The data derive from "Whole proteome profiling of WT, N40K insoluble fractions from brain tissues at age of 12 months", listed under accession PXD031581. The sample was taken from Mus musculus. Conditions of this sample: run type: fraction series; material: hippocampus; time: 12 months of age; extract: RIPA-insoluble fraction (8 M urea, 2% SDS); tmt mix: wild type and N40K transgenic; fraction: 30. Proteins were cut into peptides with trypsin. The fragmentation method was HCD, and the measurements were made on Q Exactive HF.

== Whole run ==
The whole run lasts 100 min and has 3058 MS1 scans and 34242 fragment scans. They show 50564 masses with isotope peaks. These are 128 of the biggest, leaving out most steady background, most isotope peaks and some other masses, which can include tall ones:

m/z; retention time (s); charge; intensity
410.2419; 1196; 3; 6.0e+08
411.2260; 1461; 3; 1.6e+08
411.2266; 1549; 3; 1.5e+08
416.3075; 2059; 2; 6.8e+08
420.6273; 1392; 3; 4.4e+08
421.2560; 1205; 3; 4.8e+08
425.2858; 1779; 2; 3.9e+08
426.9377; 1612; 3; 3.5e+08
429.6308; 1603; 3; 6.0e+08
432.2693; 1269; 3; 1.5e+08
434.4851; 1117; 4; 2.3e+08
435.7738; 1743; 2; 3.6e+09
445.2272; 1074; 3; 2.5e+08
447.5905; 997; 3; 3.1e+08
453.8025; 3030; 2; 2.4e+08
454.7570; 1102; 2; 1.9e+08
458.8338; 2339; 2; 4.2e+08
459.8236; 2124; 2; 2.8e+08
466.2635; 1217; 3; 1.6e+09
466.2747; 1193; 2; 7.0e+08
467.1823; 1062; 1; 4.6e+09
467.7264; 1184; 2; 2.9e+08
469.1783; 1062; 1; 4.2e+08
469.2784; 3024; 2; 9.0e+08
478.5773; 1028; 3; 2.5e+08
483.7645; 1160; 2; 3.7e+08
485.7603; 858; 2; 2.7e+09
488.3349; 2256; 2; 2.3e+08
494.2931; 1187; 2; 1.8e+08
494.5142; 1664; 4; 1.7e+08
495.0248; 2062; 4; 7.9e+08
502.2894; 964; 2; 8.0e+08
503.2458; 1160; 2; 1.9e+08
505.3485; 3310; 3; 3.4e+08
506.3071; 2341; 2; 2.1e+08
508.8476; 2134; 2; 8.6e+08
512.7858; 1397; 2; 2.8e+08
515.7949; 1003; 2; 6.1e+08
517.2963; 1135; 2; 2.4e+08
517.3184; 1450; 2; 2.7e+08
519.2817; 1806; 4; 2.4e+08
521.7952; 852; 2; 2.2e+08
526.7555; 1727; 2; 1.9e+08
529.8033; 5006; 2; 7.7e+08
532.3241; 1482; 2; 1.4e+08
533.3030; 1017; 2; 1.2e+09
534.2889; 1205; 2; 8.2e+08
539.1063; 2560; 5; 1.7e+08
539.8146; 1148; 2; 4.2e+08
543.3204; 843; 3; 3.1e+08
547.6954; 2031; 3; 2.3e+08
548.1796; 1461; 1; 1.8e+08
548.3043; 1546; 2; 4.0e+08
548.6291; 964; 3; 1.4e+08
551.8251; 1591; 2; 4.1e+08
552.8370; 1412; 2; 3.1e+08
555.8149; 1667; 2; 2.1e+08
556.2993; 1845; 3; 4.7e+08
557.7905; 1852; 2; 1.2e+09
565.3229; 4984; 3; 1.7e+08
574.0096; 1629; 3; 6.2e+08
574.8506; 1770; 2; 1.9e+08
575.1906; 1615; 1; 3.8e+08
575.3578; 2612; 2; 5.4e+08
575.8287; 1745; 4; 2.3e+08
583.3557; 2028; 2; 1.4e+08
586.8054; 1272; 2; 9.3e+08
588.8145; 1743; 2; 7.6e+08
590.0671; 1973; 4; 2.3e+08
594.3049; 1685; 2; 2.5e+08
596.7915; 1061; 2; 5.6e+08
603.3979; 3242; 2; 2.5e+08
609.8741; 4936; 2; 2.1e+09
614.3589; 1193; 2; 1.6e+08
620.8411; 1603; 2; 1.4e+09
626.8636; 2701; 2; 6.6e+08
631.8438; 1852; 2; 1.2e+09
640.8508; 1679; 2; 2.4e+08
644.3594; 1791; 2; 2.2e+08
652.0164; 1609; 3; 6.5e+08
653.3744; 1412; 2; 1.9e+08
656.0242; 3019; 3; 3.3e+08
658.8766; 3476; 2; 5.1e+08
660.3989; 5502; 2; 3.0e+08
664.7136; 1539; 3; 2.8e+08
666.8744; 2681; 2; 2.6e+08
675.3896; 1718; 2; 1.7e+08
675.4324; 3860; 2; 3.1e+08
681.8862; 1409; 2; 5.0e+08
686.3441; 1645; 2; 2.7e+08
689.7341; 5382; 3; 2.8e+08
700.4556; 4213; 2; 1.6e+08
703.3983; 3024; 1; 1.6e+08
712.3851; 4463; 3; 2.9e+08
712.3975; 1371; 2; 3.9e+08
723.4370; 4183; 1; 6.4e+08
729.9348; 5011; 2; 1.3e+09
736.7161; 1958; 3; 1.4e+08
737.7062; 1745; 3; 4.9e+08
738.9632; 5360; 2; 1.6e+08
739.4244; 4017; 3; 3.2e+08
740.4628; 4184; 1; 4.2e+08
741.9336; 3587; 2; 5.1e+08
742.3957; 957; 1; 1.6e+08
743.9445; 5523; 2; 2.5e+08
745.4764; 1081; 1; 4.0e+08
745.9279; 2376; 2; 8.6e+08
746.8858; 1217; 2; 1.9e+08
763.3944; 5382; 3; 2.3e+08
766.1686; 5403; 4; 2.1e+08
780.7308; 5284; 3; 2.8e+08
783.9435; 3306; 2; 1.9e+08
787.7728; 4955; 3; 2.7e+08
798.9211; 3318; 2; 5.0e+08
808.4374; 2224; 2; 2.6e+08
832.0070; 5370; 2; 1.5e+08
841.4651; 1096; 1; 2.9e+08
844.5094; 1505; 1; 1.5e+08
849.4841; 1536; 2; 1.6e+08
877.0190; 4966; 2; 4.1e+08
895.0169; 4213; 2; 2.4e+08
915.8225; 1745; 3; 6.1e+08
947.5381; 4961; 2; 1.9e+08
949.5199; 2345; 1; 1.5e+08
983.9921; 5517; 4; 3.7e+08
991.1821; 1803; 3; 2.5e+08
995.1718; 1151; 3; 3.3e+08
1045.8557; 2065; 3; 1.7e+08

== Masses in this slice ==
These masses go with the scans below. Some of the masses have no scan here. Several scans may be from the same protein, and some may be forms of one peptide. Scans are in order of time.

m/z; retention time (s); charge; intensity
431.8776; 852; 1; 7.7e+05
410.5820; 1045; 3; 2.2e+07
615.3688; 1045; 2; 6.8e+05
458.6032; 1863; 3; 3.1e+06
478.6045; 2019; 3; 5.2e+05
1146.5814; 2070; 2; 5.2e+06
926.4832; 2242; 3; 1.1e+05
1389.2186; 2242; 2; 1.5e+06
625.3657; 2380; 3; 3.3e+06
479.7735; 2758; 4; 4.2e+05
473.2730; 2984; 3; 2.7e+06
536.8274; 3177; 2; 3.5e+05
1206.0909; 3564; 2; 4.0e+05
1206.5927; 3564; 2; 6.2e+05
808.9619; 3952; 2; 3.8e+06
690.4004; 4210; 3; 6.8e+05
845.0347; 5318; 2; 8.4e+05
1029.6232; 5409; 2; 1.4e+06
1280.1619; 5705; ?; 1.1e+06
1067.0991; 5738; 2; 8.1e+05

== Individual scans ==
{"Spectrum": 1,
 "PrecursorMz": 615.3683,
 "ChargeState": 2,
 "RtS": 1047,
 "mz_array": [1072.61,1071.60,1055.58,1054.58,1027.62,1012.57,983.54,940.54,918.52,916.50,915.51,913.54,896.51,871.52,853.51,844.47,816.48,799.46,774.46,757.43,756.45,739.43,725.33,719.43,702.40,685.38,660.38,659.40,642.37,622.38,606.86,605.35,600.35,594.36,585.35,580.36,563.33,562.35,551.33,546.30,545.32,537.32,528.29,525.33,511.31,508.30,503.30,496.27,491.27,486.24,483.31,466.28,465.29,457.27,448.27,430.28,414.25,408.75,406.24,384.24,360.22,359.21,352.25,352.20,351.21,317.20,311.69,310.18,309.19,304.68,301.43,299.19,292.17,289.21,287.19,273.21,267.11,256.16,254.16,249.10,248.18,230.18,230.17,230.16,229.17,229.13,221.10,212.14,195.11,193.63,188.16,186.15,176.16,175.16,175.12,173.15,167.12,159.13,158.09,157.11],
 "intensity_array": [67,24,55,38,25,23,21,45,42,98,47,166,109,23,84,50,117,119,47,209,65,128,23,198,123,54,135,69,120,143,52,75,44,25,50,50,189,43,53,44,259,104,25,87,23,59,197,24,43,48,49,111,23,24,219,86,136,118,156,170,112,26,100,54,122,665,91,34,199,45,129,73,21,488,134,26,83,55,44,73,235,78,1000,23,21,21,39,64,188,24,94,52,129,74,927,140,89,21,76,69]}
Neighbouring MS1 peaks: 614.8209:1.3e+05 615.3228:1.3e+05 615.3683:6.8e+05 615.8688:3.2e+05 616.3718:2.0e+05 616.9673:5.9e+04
Match: [+229.1629]-SPPPPPPRR
Confidence: 98%
Runners-up: n/a
From: SRC kinase signaling inhibitor 1 (Srcin1, Q9QWI6)
Fragment assignments: 157.11 [y1-H2O+]; 158.09 [y1-NH3+]; 175.12 [y1+]; 230.17 [intact tag]; 289.21 [a1+]; 292.17 [int. PPP]; 311.69 [y5++]; 317.20 [b1+]; 351.21 [int. PPR]; 360.22 [y6++]; 408.75 [y7++]; 414.25 [b2+]; 448.27 [int. PPPR]; 457.27 [y8++]; 483.31 [a3+]; 508.30 [y4-NH3+]; 511.31 [b3+]; 525.33 [y4+]; 545.32 [int. PPPPR]; 605.35 [y5-NH3+]; 606.86 [parent-NH3++]; 622.38 [y5+]; 642.37 [int. PPPPPR]; 702.40 [y6-NH3+]; 719.43 [y6+]; 799.46 [y7-NH3+]; 816.48 [y7+]; 896.51 [y8-NH3+]; 913.54 [y8+]

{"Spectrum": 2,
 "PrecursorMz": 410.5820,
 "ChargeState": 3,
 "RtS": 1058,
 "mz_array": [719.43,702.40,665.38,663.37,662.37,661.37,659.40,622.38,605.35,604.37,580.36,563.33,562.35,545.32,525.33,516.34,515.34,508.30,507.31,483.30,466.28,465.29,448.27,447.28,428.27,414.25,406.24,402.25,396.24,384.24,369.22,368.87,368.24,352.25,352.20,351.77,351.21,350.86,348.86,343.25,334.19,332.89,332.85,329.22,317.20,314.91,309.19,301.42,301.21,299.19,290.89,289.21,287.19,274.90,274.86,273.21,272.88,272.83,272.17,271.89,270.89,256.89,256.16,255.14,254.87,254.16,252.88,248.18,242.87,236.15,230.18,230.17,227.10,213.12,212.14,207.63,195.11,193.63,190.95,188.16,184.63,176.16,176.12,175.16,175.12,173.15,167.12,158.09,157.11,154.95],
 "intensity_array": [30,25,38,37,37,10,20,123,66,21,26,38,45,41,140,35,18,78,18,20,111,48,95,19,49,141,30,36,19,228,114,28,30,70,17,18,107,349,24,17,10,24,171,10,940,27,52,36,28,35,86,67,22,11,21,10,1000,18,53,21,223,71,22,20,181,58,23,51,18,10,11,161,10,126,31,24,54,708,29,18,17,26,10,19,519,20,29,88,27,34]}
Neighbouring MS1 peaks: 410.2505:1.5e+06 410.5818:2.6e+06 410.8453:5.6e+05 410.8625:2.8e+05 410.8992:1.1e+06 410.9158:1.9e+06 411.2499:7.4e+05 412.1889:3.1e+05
The same neutral mass as scan 1, in a different charge state and at about the same time. Recurring here: that scan's b1+, b2+, y1+, y4+, y5+ and y6+.
Match: [+229.1629]-SPPPPPPRR
Confidence: 99%
Runners-up: n/a
From: SRC kinase signaling inhibitor 1 (Srcin1, Q9QWI6)
Fragment assignments: 157.11 [y1-H2O+]; 158.09 [y1-NH3+]; 175.12 [y1+]; 230.17 [intact tag]; 289.21 [a1+]; 317.20 [b1+]; 351.21 [int. PPR]; 396.24 [b2-H2O+]; 414.25 [b2+]; 428.27 [y3+]; 448.27 [int. PPPR]; 507.31 [y4-H2O+]; 508.30 [y4-NH3+]; 525.33 [y4+]; 545.32 [int. PPPPR]; 605.35 [y5-NH3+]; 622.38 [y5+]; 702.40 [y6-NH3+]; 719.43 [y6+]

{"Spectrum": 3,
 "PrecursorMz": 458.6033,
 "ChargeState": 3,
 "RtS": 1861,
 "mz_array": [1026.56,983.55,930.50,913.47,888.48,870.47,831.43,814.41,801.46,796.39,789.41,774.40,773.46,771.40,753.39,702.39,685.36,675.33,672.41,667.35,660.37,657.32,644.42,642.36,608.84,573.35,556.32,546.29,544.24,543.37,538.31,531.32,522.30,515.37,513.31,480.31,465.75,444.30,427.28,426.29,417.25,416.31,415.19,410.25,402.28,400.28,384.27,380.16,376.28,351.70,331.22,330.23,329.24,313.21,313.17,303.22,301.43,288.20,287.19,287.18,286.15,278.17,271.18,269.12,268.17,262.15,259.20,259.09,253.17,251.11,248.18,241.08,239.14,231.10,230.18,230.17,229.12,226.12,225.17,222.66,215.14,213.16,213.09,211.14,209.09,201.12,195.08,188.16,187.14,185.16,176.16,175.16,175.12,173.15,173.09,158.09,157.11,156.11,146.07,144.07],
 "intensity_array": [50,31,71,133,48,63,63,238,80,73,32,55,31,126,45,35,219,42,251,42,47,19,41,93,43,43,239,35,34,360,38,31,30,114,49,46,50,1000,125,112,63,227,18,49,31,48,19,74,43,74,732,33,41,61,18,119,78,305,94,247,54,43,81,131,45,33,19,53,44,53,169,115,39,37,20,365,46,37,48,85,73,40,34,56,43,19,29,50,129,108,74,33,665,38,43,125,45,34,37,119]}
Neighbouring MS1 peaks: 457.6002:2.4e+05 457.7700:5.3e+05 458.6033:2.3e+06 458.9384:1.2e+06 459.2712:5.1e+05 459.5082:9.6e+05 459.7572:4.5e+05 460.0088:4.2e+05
Match: [+229.1629]-TLVEEERLR
Confidence: 99%
Runners-up: n/a
From: SRC kinase signaling inhibitor 1 (Srcin1, Q9QWI6)
Fragment assignments: 157.11 [y1-H2O+]; 158.09 [y1-NH3+]; 175.12 [y1+]; 185.16 [int. LV-CO]; 201.12 [int. VE-CO]; 213.16 [int. LV]; 222.66 [y3++]; 229.12 [int. VE]; 230.17 [intact tag]; 231.10 [int. EE-CO]; 241.08 [int. EE-H2O]; 259.09 [int. EE]; 271.18 [y2-NH3+]; 278.17 [y4-H2O++]; 286.15 [int. ER]; 287.18 [y4++]; 288.20 [y2+]; 303.22 [a1+]; 331.22 [b1+]; 351.70 [y5++]; 415.19 [int. EER]; 416.31 [a2+]; 426.29 [b2-H2O+]; 427.28 [y3-NH3+]; 444.30 [b2+]; 465.75 [y7++]; 515.37 [a3+]; 522.30 [y8++]; 543.37 [b3+]; 544.24 [int. EEER]; 556.32 [y4-NH3+]; 573.35 [y4+]; 644.42 [a4+]; 672.41 [b4+]; 685.36 [y5-NH3+]; 702.39 [y5+]; 773.46 [a5+]; 801.46 [b5+]; 814.41 [y6-NH3+]; 831.43 [y6+]; 913.47 [y7-NH3+]; 930.50 [b6+]; 1026.56 [y8-NH3+]

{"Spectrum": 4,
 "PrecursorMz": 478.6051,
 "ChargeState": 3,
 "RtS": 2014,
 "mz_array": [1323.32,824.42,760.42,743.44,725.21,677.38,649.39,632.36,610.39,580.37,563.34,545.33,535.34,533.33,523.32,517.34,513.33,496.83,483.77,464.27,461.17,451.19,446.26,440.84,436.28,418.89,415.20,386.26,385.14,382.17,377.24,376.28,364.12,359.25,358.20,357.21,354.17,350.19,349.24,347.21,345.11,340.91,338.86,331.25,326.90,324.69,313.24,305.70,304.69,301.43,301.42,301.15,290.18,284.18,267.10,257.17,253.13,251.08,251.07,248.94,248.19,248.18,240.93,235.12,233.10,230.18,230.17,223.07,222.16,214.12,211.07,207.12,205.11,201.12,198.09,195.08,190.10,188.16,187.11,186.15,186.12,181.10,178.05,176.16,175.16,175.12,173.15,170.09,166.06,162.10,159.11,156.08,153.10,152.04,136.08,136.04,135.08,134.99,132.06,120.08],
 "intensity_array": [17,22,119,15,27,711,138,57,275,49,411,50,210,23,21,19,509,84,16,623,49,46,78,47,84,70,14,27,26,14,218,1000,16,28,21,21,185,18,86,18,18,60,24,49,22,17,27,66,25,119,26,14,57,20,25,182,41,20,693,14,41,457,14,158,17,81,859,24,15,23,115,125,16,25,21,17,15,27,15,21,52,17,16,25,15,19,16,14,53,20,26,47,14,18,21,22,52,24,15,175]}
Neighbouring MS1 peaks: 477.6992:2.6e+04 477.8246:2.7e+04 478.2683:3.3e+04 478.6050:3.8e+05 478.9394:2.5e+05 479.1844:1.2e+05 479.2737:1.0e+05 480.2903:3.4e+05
Match: [+229.1629]-FSVNM[+15.9949]PHK[+229.1629]
Confidence: 99%
Runners-up: n/a
From: Protein kinase C epsilon type (Prkce, P16054)
Fragment assignments: 120.08 [imm F]; 159.11 [int. SV-CO]; 186.12 [int. VN-CO]; 187.11 [int. SV]; 207.12 [int. PH-CO]; 214.12 [int. VN]; 230.17 [intact tag]; 235.12 [int. PH]; 257.17 [y2++]; 301.15 [int. SVN]; 305.70 [y3++]; 349.24 [a1+]; 359.25 [y1-NH3+]; 376.28 [y1+]; 377.24 [b1+]; 436.28 [a2+]; 446.26 [b2-H2O+]; 464.27 [b2+]; 513.33 [y2+]; 535.34 [a3+]; 545.33 [b3-H2O+]; 563.34 [b3+]; 610.39 [y3+]; 649.39 [a4+]; 677.38 [b4+]; 760.42 [b5-CH4SO+]; 824.42 [b5+]

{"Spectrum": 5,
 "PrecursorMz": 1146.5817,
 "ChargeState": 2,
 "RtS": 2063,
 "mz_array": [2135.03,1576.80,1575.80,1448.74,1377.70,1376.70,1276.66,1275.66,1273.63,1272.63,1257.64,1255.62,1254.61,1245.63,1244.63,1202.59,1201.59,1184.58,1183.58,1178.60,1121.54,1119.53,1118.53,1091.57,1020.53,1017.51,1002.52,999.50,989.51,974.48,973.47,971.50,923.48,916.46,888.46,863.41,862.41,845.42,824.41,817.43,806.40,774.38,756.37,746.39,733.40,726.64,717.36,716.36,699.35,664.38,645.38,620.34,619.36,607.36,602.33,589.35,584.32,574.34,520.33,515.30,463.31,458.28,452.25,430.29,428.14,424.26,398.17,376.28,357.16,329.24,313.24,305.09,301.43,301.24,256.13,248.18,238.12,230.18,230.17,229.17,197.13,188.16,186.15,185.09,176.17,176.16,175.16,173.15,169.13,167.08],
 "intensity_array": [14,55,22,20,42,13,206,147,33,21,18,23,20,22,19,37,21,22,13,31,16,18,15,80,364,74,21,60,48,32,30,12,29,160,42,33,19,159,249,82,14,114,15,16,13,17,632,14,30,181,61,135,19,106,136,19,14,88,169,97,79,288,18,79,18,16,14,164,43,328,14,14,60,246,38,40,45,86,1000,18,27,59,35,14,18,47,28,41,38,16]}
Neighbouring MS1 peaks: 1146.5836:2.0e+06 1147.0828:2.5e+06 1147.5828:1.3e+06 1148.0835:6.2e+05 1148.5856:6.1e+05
Match: [+229.1629]-VEGSN[+0.9840]GAATPSAPVC[+57.0215]GSGSK[+229.1629]
Confidence: 99%
Runners-up: n/a
From: SRC kinase signaling inhibitor 1 (Srcin1, Q9QWI6)
Fragment assignments: 167.08 [int. PS-H2O]; 169.13 [int. PV-CO]; 185.09 [int. PS]; 197.13 [int. PV]; 230.17 [intact tag]; 238.12 [int. PSA-H2O]; 256.13 [int. PSA]; 301.24 [a1+]; 305.09 [int. C[+57.0215]GS]; 329.24 [b1+]; 357.16 [int. PVC[+57.0215]]; 376.28 [y1+]; 430.29 [a2+]; 452.25 [int. PSAPV]; 458.28 [b2+]; 463.31 [y2+]; 515.30 [b3+]; 520.33 [y3+]; 574.34 [a4+]; 584.32 [b4-H2O+]; 589.35 [y4-H2O+]; 602.33 [b4+]; 607.36 [y4+]; 664.38 [y5+]; 699.35 [b5-H2O+]; 717.36 [b5+]; 746.39 [a6+]; 756.37 [b6-H2O+]; 774.38 [b6+]; 806.40 [y6-H2O+]; 817.43 [a7+]; 824.41 [y6+]; 845.42 [b7+]; 888.46 [a8+]; 916.46 [b8+]; 923.48 [y7+]; 989.51 [a9+]; 999.50 [b9-H2O+]; 1002.52 [y8-H2O+]; 1017.51 [b9+]; 1020.53 [y8+]; 1091.57 [y9+]; 1178.60 [y10+]; 1183.58 [b11-H2O+]; 1201.59 [b11+]; 1244.63 [a12+]; 1245.63 [a12+ isotope]; 1254.61 [b12-H2O+]; 1255.62 [b12-H2O+ isotope]; 1257.64 [y11-H2O+]; 1272.63 [b12+]; 1273.63 [b12+ isotope]; 1275.66 [y11+]; 1276.66 [y11+ isotope]; 1376.70 [y12+]; 1575.80 [y15+]

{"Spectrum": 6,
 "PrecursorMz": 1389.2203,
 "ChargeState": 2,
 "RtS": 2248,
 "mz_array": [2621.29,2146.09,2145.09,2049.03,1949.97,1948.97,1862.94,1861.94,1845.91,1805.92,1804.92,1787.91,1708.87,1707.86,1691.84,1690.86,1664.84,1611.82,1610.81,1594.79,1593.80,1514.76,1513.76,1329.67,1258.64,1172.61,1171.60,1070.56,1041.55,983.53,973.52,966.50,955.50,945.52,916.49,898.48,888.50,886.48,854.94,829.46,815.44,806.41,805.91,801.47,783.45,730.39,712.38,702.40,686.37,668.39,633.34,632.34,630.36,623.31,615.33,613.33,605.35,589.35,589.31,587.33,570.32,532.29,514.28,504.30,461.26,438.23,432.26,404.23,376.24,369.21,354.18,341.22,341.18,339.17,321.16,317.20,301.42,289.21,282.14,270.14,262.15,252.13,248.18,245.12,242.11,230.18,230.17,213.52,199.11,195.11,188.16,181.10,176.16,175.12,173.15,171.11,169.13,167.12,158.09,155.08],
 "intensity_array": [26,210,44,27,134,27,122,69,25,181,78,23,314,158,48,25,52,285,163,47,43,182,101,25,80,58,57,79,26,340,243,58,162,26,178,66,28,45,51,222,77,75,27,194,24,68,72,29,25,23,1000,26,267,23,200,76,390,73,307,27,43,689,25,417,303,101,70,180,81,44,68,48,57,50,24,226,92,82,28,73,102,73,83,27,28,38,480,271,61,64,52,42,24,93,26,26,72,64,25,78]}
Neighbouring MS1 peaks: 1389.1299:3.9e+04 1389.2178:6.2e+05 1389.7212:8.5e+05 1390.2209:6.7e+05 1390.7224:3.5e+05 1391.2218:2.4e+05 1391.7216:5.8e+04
Match: [+229.1629]-SSGATPVSGPPPPSASSTPAGQPTAVSR
Confidence: 99%
Runners-up: n/a
From: SRC kinase signaling inhibitor 1 (Srcin1, Q9QWI6)
Fragment assignments: 155.08 [int. GP]; 158.09 [y1-NH3+]; 167.12 [int. PP-CO]; 171.11 [int. AV]; 175.12 [y1+]; 181.10 [int. TP-H2O]; 195.11 [int. PP]; 199.11 [int. TP]; 230.17 [intact tag]; 242.11 [int. SGP]; 245.12 [y2-NH3+]; 252.13 [int. GPP]; 262.15 [y2+]; 270.14 [int. ATP]; 282.14 [int. PPS]; 289.21 [a1+]; 317.20 [b1+]; 339.17 [int. SGPP]; 341.18 [int. PVSG]; 354.18 [int. PAGQ]; 369.21 [int. ATPV]; 376.24 [a2+]; 404.23 [b2+]; 432.26 [y4+]; 438.23 [int. PVSGP]; 461.26 [b3+]; 504.30 [a4+]; 514.28 [b4-H2O+]; 532.29 [b4+]; 605.35 [a5+]; 613.33 [y6-NH3+]; 615.33 [b5-H2O+]; 630.36 [y6+]; 633.34 [b5+]; 702.40 [a6+]; 712.38 [b6-H2O+]; 730.39 [b6+]; 801.47 [a7+]; 805.91 [y17++]; 815.44 [y8+]; 829.46 [b7+]; 886.48 [y9+]; 888.50 [a8+]; 898.48 [b8-H2O+]; 916.49 [b8+]; 945.52 [a9+]; 955.50 [b9-H2O+]; 966.50 [y10-NH3+]; 973.52 [b9+]; 983.53 [y10+]; 1070.56 [b10+]; 1171.60 [y12+]; 1172.61 [y12+ isotope]; 1258.64 [y13+]; 1329.67 [y14+]; 1513.76 [y16+]; 1514.76 [y16+ isotope]; 1610.81 [y17+]; 1611.82 [y17+ isotope]; 1707.86 [y18+]; 1708.87 [y18+ isotope]; 1804.92 [y19+]; 1861.94 [y20+]; 1862.94 [y20+ isotope]; 1948.97 [y21+]; 2145.09 [y23+]

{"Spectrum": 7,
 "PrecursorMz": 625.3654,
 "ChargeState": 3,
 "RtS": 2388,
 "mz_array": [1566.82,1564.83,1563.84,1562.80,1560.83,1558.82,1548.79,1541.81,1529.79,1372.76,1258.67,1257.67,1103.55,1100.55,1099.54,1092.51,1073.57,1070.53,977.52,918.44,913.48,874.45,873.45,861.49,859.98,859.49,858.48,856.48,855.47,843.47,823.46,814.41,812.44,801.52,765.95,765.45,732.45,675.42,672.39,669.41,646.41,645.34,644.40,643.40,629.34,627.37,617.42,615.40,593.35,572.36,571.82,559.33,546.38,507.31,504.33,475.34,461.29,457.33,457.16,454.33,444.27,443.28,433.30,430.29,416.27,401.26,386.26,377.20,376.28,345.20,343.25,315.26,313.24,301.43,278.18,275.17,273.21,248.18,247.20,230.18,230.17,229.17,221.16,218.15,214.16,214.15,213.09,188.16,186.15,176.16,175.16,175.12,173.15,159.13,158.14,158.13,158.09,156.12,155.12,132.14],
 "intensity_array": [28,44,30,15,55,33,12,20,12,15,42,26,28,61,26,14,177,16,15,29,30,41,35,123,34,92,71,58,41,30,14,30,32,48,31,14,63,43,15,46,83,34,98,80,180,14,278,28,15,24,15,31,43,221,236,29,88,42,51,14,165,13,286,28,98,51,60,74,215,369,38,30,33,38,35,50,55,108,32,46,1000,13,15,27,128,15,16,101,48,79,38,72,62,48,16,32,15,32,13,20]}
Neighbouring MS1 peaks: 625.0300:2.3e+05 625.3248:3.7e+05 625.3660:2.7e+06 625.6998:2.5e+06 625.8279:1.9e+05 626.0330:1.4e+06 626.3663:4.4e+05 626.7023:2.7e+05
Match: [+229.1629]-DVK[+229.1629]PDEDLAGK[+229.1629]
Confidence: 99%
Runners-up: n/a
From: SRC kinase signaling inhibitor 1 (Srcin1, Q9QWI6)
Fragment assignments: 230.17 [intact tag]; 345.20 [b1+]; 376.28 [y1+]; 401.26 [b3++]; 416.27 [a2+]; 433.30 [y2+]; 444.27 [b2+]; 457.16 [int. PDED]; 504.33 [y3+]; 507.31 [b5++]; 571.82 [b6++]; 617.42 [y4+]; 629.34 [b7++]; 669.41 [int. VK[+229.1629]PD]; 732.45 [y5+]; 765.45 [y10++]; 801.52 [b3+]; 843.47 [y6-H2O+]; 861.49 [y6+]; 1073.57 [y8+]; 1257.67 [b7+]

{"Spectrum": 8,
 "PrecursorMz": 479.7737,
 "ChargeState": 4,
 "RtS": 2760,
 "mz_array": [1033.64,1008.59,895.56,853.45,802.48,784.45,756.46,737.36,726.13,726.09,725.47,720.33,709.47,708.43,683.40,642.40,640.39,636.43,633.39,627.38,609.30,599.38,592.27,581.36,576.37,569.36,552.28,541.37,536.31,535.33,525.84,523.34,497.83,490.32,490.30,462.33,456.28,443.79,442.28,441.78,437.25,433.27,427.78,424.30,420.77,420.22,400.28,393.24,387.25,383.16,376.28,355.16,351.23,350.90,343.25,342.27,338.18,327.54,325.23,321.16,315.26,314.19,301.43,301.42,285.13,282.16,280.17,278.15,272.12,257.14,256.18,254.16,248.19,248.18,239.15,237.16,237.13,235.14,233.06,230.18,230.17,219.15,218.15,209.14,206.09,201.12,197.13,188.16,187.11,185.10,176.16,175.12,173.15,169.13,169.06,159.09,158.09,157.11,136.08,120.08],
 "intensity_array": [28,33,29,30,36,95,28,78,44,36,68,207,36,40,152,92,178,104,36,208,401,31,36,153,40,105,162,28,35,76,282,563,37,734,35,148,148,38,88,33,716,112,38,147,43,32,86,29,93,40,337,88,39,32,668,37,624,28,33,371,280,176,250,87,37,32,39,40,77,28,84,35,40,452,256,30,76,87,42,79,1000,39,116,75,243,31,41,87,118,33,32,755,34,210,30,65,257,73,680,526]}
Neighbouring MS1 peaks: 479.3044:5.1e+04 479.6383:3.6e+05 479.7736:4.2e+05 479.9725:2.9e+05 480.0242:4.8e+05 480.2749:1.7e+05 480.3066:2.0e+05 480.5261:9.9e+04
Match: [+229.1629]-LFHVRPVTQGDVYR
Confidence: 99%
Runners-up: n/a
From: Rho-associated protein kinase 1 (Rock1, P70335)
Fragment assignments: 120.08 [imm F]; 136.08 [imm Y]; 157.11 [y1-H2O+]; 158.09 [y1-NH3+]; 169.13 [int. PV-CO]; 175.12 [y1+]; 197.13 [int. PV]; 201.12 [int. VT]; 209.14 [int. HV-CO]; 230.17 [intact tag]; 237.13 [int. HV]; 254.16 [int. RP]; 256.18 [int. VR]; 257.14 [int. FH-CO]; 272.12 [int. GDV]; 285.13 [int. FH]; 314.19 [b3++]; 315.26 [a1+]; 321.16 [y2-NH3+]; 338.18 [y2+]; 343.25 [b1+]; 393.24 [int. HVR]; 420.22 [y3-NH3+]; 433.27 [b5-NH3++]; 437.25 [y3+]; 441.78 [b5++]; 462.33 [a2+]; 490.30 [b6++]; 490.32 [b2+]; 552.28 [y4+]; 581.36 [b8-H2O++]; 592.27 [y5-NH3+]; 599.38 [a3+]; 609.30 [y5+]; 627.38 [b3+]; 720.33 [y6-NH3+]; 737.36 [y6+]

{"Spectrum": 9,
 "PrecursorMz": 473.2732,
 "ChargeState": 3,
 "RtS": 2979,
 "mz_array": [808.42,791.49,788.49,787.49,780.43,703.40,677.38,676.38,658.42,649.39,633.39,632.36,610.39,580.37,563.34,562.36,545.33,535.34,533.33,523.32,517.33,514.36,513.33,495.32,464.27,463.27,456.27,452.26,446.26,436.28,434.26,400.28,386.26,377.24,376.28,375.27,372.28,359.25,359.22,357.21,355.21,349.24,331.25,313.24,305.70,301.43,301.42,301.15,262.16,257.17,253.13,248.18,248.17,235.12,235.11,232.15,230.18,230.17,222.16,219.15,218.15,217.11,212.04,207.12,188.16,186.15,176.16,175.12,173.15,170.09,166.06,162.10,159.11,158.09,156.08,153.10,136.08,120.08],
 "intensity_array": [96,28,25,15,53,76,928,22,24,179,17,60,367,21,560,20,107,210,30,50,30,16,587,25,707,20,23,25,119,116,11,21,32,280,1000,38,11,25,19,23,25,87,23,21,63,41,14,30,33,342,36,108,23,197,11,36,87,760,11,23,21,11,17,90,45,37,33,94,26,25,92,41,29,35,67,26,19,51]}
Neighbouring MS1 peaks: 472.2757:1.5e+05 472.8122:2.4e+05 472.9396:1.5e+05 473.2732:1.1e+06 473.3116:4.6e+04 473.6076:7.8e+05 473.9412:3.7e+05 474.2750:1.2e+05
Relative to scan 4, the neutral mass is about 16.00 Da lighter. Recurring here: scan 4's b2+, b3+, b4+, y1+, y2+, y2++, y3+ and y3++. Shifted by that mass: that scan's b5+ to 808.42.
Match: [+229.1629]-FSVNMPHK[+229.1629]
Confidence: 99%
Runners-up: n/a
From: Protein kinase C epsilon type (Prkce, P16054)
Fragment assignments: 120.08 [imm F]; 207.12 [int. PH-CO]; 230.17 [intact tag]; 235.12 [int. PH]; 257.17 [y2++]; 301.15 [int. SVN]; 305.70 [y3++]; 349.24 [a1+]; 359.25 [y1-NH3+]; 376.28 [y1+]; 377.24 [b1+]; 436.28 [a2+]; 446.26 [b2-H2O+]; 464.27 [b2+]; 495.32 [y2-H2O+]; 513.33 [y2+]; 535.34 [a3+]; 545.33 [b3-H2O+]; 563.34 [b3+]; 610.39 [y3+]; 649.39 [a4+]; 677.38 [b4+]; 780.43 [a5+]; 808.42 [b5+]

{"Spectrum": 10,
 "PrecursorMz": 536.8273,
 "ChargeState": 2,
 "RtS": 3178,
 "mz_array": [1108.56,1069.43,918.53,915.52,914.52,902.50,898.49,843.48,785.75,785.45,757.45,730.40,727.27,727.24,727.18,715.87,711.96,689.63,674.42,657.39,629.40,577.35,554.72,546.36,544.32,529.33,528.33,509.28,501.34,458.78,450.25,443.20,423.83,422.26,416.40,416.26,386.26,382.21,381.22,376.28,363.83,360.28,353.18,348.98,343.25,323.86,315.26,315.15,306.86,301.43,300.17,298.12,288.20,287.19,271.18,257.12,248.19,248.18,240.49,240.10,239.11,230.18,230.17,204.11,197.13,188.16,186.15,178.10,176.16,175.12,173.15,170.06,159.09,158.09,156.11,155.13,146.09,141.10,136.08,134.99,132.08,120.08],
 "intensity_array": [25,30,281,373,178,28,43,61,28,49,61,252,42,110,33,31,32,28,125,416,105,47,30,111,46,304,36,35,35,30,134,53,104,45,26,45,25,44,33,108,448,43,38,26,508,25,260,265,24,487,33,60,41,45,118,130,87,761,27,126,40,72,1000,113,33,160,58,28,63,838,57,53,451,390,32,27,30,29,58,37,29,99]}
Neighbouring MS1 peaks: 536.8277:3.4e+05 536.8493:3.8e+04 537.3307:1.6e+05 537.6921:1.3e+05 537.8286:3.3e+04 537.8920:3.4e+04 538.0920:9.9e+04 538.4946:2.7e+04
Match: [+229.1629]-GQLQQLR selected as M+1
Confidence: 99%
Runners-up: n/a
From: SRC kinase signaling inhibitor 1 (Srcin1, Q9QWI6) (or a close relative)
Fragment assignments: 158.09 [y1-NH3+]; 175.12 [y1+]; 230.17 [intact tag]; 271.18 [y2-NH3+]; 287.19 [b1+]; 288.20 [y2+]; 416.26 [y3+]; 528.33 [b3+]; 529.33 [b3+ isotope]; 544.32 [y4+]

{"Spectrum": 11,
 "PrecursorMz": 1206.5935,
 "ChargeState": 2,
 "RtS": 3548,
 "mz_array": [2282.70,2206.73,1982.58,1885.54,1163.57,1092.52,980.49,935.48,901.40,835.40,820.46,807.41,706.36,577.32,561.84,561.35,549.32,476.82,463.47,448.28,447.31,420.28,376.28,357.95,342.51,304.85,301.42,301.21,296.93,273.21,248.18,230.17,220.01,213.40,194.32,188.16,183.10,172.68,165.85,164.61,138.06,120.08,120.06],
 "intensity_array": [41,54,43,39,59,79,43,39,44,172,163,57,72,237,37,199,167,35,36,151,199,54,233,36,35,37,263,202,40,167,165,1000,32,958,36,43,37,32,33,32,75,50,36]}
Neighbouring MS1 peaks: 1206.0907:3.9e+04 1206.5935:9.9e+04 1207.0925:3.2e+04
Match: [+229.1629]-AFEEEQQAQWDC[+57.0215]VNAK[+229.1629] selected as M+1
Confidence: 95%
Runners-up: n/a
From: Copine-7 (Cpne7, Q0VE82)
Fragment assignments: 120.08 [imm F]; 230.17 [intact tag]; 273.21 [a1+]; 301.21 [b1+]; 376.28 [y1+]; 420.28 [a2+]; 447.31 [y2+]; 448.28 [b2+]; 549.32 [a3+]; 561.35 [y3+]; 577.32 [b3+]; 706.36 [b4+]; 807.41 [a5+]; 820.46 [y5+]; 835.40 [b5+]; 935.48 [y6+]

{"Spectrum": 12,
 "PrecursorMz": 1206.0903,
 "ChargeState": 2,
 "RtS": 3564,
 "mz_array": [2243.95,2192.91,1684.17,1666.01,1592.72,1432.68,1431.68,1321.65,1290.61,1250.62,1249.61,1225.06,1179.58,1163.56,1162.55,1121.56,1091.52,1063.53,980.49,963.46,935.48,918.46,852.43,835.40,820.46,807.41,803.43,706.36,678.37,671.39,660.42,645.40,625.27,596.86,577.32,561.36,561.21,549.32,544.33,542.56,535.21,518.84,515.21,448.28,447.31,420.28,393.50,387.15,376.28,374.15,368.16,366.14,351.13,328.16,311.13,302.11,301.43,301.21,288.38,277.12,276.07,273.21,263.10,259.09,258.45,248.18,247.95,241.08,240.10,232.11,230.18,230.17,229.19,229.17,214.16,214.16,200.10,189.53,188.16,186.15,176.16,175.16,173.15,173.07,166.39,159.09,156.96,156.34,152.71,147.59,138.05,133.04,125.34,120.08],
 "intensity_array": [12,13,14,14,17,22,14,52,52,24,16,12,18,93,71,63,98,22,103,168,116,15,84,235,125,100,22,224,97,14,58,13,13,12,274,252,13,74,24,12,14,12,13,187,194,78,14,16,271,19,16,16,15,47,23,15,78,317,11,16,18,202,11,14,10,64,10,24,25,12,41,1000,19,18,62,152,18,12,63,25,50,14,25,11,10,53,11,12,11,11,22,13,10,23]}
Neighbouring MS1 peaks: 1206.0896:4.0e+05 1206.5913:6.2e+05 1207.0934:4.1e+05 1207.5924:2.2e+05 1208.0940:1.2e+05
Match: [+229.1629]-AFEEEQQAQWDC[+57.0215]VNAK[+229.1629]
Confidence: 99%
Runners-up: n/a
From: Copine-7 (Cpne7, Q0VE82)
Fragment assignments: 120.08 [imm F]; 133.04 [imm C(cam)]; 159.09 [imm W]; 200.10 [int. QA]; 230.17 [intact tag]; 241.08 [int. EE-H2O]; 259.09 [int. EE]; 273.21 [a1+]; 276.07 [int. DC[+57.0215]]; 277.12 [int. FE]; 301.21 [b1+]; 302.11 [int. WD]; 328.16 [int. QQA]; 374.15 [int. C[+57.0215]VN]; 376.28 [y1+]; 387.15 [int. EEQ]; 420.28 [a2+]; 447.31 [y2+]; 448.28 [b2+]; 515.21 [int. EEQQ]; 535.21 [int. FEEE]; 544.33 [y3-NH3+]; 549.32 [a3+]; 561.21 [int. WDC[+57.0215]V]; 561.36 [y3+]; 577.32 [b3+]; 660.42 [y4+]; 678.37 [a4+]; 706.36 [b4+]; 803.43 [y5-NH3+]; 807.41 [a5+]; 820.46 [y5+]; 835.40 [b5+]; 918.46 [y6-NH3+]; 935.48 [y6+]; 963.46 [b6+]; 1063.53 [a7+]; 1091.52 [b7+]; 1121.56 [y7+]; 1162.55 [b8+]; 1163.56 [b8+ isotope]; 1249.61 [y8+]; 1250.62 [y8+ isotope]; 1290.61 [b9+]; 1431.68 [y10-NH3+]; 1432.68 [y10-NH3+ isotope]

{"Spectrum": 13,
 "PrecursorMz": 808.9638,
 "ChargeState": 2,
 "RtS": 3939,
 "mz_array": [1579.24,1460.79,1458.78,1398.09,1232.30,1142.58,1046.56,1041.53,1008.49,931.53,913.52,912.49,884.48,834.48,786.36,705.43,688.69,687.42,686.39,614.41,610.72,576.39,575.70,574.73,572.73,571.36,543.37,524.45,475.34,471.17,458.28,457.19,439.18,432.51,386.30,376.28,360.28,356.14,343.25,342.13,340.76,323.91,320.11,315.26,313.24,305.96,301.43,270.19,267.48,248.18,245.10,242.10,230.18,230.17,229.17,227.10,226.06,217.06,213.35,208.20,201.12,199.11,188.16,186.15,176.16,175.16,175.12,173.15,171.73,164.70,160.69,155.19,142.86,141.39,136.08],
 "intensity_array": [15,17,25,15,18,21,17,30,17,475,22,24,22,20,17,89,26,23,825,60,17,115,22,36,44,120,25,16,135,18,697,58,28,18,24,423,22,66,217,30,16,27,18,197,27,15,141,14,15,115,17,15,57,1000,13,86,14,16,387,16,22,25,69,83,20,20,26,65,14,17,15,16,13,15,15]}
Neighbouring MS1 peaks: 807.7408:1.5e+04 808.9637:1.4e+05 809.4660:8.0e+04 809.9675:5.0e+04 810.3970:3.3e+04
Match: [+229.1629]-IDIDPEETVK[+229.1629]
Confidence: 99%
Runners-up: n/a
From: UV excision repair protein RAD23 homolog B (Rad23b, P54728)
Fragment assignments: 199.11 [int. PE-CO]; 201.12 [int. TV]; 227.10 [int. PE]; 230.17 [intact tag]; 315.26 [a1+]; 342.13 [int. DPE]; 343.25 [b1+]; 356.14 [int. PEE]; 376.28 [y1+]; 457.19 [int. PEET]; 458.28 [b2+]; 471.17 [int. DPEE]; 475.34 [y2+]; 543.37 [a3+]; 571.36 [b3+]; 576.39 [y3+]; 686.39 [b4+]; 687.42 [y4-H2O+]; 705.43 [y4+]; 834.48 [y5+]; 912.49 [b6+]; 913.52 [y6-H2O+]; 931.53 [y6+]; 1041.53 [b7+]; 1046.56 [y7+]; 1142.58 [b8+]

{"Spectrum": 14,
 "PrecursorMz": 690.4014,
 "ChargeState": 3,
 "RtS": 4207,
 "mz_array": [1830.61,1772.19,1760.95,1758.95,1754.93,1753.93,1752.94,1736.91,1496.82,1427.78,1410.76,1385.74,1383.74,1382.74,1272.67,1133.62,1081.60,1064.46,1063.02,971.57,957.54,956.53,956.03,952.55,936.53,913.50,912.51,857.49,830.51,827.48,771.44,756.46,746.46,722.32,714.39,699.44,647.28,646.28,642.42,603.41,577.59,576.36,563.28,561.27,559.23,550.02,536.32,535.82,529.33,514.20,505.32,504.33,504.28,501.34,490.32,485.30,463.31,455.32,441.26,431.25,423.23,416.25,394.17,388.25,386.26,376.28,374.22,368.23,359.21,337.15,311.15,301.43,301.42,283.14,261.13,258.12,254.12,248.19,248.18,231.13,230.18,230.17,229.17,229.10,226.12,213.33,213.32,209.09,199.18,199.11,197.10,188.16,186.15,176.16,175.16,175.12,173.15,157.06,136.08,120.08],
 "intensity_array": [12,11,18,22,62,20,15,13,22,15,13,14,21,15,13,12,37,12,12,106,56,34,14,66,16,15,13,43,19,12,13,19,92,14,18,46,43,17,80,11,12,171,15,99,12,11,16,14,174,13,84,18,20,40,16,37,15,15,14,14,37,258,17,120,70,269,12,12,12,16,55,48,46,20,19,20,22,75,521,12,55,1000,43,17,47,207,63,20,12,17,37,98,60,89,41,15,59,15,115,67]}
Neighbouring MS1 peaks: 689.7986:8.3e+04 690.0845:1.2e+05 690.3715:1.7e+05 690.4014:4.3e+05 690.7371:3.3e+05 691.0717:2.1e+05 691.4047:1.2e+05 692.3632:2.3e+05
Match: [+229.1629]-WLIGGGREPQGLAEK[+229.1629]
Confidence: 99%
Runners-up: n/a
From: WD repeat-containing protein 41 (Wdr41, Q3UDP0)
Fragment assignments: 230.17 [intact tag]; 283.14 [int. PQG]; 376.28 [y1+]; 388.25 [a1+]; 416.25 [b1+]; 485.30 [b7++]; 501.34 [a2+]; 505.32 [y2+]; 529.33 [b2+]; 576.36 [y3+]; 642.42 [b3+]; 699.44 [b4+]; 714.39 [y12++]; 746.46 [y5+]; 756.46 [b5+]; 827.48 [y14++]; 857.49 [y6-NH3+]; 952.55 [b7-NH3+]; 971.57 [y7+]; 1081.60 [b8-NH3+]; 1410.76 [y12-NH3+]; 1427.78 [y12+]

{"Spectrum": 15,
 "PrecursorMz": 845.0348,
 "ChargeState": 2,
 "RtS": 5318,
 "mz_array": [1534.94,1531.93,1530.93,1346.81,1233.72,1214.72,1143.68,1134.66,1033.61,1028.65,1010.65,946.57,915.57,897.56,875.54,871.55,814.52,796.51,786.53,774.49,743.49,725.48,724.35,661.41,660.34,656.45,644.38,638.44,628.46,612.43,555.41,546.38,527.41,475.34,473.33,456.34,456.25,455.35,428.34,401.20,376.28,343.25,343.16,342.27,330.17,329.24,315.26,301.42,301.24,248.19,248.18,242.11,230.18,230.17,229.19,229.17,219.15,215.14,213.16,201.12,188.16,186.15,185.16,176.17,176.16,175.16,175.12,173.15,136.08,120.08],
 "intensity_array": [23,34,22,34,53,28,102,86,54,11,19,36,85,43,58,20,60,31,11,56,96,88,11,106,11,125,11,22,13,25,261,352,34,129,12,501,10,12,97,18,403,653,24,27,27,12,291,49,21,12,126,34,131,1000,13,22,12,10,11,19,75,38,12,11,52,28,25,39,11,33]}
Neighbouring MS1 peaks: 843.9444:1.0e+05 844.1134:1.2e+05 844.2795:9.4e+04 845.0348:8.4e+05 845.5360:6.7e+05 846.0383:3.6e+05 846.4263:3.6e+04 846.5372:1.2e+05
Match: [+229.1629]-LIVTSATLDAVK[+229.1629]
Confidence: 99%
Runners-up: n/a
From: ATP-dependent RNA helicase DHX8 (Dhx8, A2A4P0)
Fragment assignments: 185.16 [int. IV-CO]; 201.12 [int. VT]; 213.16 [int. IV]; 215.14 [int. TL]; 230.17 [intact tag]; 315.26 [a1+]; 330.17 [int. TLD]; 343.25 [b1+]; 376.28 [y1+]; 401.20 [int. ATLD]; 428.34 [a2+]; 456.34 [b2+]; 475.34 [y2+]; 527.41 [a3+]; 546.38 [y3+]; 555.41 [b3+]; 628.46 [a4+]; 638.44 [b4-H2O+]; 644.38 [y4-NH3+]; 656.45 [b4+]; 661.41 [y4+]; 725.48 [b5-H2O+]; 743.49 [b5+]; 774.49 [y5+]; 786.53 [a6+]; 796.51 [b6-H2O+]; 814.52 [b6+]; 875.54 [y6+]; 897.56 [b7-H2O+]; 915.57 [b7+]; 946.57 [y7+]; 1010.65 [b8-H2O+]; 1028.65 [b8+]; 1033.61 [y8+]; 1134.66 [y9+]; 1143.68 [b9+]; 1214.72 [b10+]; 1233.72 [y10+]; 1346.81 [y11+]

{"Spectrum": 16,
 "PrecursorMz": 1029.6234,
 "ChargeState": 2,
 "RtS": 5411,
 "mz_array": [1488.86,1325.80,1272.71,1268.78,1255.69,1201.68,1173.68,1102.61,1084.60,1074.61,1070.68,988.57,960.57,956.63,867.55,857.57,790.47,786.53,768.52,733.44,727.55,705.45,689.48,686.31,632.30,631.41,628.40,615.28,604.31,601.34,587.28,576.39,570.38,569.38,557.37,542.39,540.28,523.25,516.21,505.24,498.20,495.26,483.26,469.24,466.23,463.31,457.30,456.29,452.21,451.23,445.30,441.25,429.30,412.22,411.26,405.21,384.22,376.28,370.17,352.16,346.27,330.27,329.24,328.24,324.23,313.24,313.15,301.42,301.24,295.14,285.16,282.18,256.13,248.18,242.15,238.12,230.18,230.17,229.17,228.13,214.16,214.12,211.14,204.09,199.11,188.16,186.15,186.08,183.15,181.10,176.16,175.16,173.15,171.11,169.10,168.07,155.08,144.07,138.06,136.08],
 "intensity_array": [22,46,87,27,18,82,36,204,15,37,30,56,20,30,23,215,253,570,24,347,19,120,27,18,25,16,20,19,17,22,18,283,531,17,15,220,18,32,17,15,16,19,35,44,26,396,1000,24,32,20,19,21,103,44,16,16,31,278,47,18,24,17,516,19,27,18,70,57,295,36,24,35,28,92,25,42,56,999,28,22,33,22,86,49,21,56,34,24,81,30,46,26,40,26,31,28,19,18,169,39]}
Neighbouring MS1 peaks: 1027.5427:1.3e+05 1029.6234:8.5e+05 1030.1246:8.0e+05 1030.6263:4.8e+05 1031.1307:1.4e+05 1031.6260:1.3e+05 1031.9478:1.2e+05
Match: [+229.1629]-VQLYGPTNVAPIISK[+229.1629]
Confidence: 99%
Runners-up: n/a
From: Copine-7 (Cpne7, Q0VE82)
Fragment assignments: 136.08 [imm Y]; 155.08 [int. GP]; 169.10 [int. AP]; 171.11 [int. VA]; 181.10 [int. PT-H2O]; 183.15 [int. PI-CO]; 199.11 [int. PT]; 211.14 [int. PI]; 214.12 [int. NV]; 214.16 [int. QL-CO]; 230.17 [intact tag]; 238.12 [int. GPT-H2O]; 242.15 [int. QL]; 256.13 [int. GPT]; 282.18 [int. API]; 285.16 [int. NVA]; 295.14 [int. PTN-H2O]; 301.24 [a1+]; 313.15 [int. PTN]; 324.23 [int. PII]; 329.24 [b1+]; 370.17 [int. GPTN]; 376.28 [y1+]; 405.21 [int. QLY]; 411.26 [int. PIIS]; 412.22 [int. PTNV]; 429.30 [a2+]; 445.30 [y2-H2O+]; 457.30 [b2+]; 463.31 [y2+]; 483.26 [int. PTNVA]; 542.39 [a3+]; 570.38 [b3+]; 576.39 [y3+]; 689.48 [y4+]; 705.45 [a4+]; 733.44 [b4+]; 768.52 [y5-H2O+]; 786.53 [y5+]; 790.47 [b5+]; 857.57 [y6+]; 956.63 [y7+]; 960.57 [a7+]; 988.57 [b7+]; 1070.68 [y8+]; 1074.61 [a8+]; 1084.60 [b8-H2O+]; 1102.61 [b8+]; 1173.68 [a9+]; 1201.68 [b9+]; 1255.69 [b10-NH3+]; 1268.78 [y10+]; 1272.71 [b10+]; 1325.80 [y11+]; 1488.86 [y12+]

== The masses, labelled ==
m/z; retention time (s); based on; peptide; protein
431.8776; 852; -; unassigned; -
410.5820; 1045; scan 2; [+229.1629]-SPPPPPPRR; Srcin1
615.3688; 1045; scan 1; [+229.1629]-SPPPPPPRR; Srcin1
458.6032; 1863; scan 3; [+229.1629]-TLVEEERLR; Srcin1
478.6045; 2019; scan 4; [+229.1629]-FSVNM[+15.9949]PHK[+229.1629]; Prkce
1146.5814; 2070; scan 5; [+229.1629]-VEGSN[+0.9840]GAATPSAPVC[+57.0215]GSGSK[+229.1629]; Srcin1
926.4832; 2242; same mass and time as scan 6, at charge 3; [+229.1629]-SSGATPVSGPPPPSASSTPAGQPTAVSR; Srcin1
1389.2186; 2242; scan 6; [+229.1629]-SSGATPVSGPPPPSASSTPAGQPTAVSR; Srcin1
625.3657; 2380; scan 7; [+229.1629]-DVK[+229.1629]PDEDLAGK[+229.1629]; Srcin1
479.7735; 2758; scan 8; [+229.1629]-LFHVRPVTQGDVYR; Rock1
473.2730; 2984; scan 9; [+229.1629]-FSVNMPHK[+229.1629]; Prkce
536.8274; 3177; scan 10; [+229.1629]-GQLQQLR selected as M+1; Srcin1 (or a close relative)
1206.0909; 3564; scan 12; [+229.1629]-AFEEEQQAQWDC[+57.0215]VNAK[+229.1629]; Cpne7
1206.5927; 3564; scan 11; [+229.1629]-AFEEEQQAQWDC[+57.0215]VNAK[+229.1629] selected as M+1; Cpne7
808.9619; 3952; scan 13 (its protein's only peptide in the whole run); [+229.1629]-IDIDPEETVK[+229.1629]; Rad23b (rests on one peptide)
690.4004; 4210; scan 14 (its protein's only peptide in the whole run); [+229.1629]-WLIGGGREPQGLAEK[+229.1629]; Wdr41 (rests on one peptide)
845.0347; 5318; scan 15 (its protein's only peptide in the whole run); [+229.1629]-LIVTSATLDAVK[+229.1629]; Dhx8 (rests on one peptide)
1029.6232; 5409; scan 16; [+229.1629]-VQLYGPTNVAPIISK[+229.1629]; Cpne7
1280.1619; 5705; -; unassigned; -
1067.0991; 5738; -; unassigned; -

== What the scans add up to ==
- Scans 1, 2, 3, 5, 6, 7 and 10: 6 peptides of SRC kinase signaling inhibitor 1 (Srcin1, Q9QWI6). These scans cover residues 441-451, 667-714, 733-739, 780-788 and 1070-1078 of its 1250 residues. 1 of the peptides could also come from a close relative.
- Scans 11, 12 and 16: 2 peptides of Copine-7 (Cpne7, Q0VE82). These scans cover residues 253-268 and 404-418 of its 557 residues.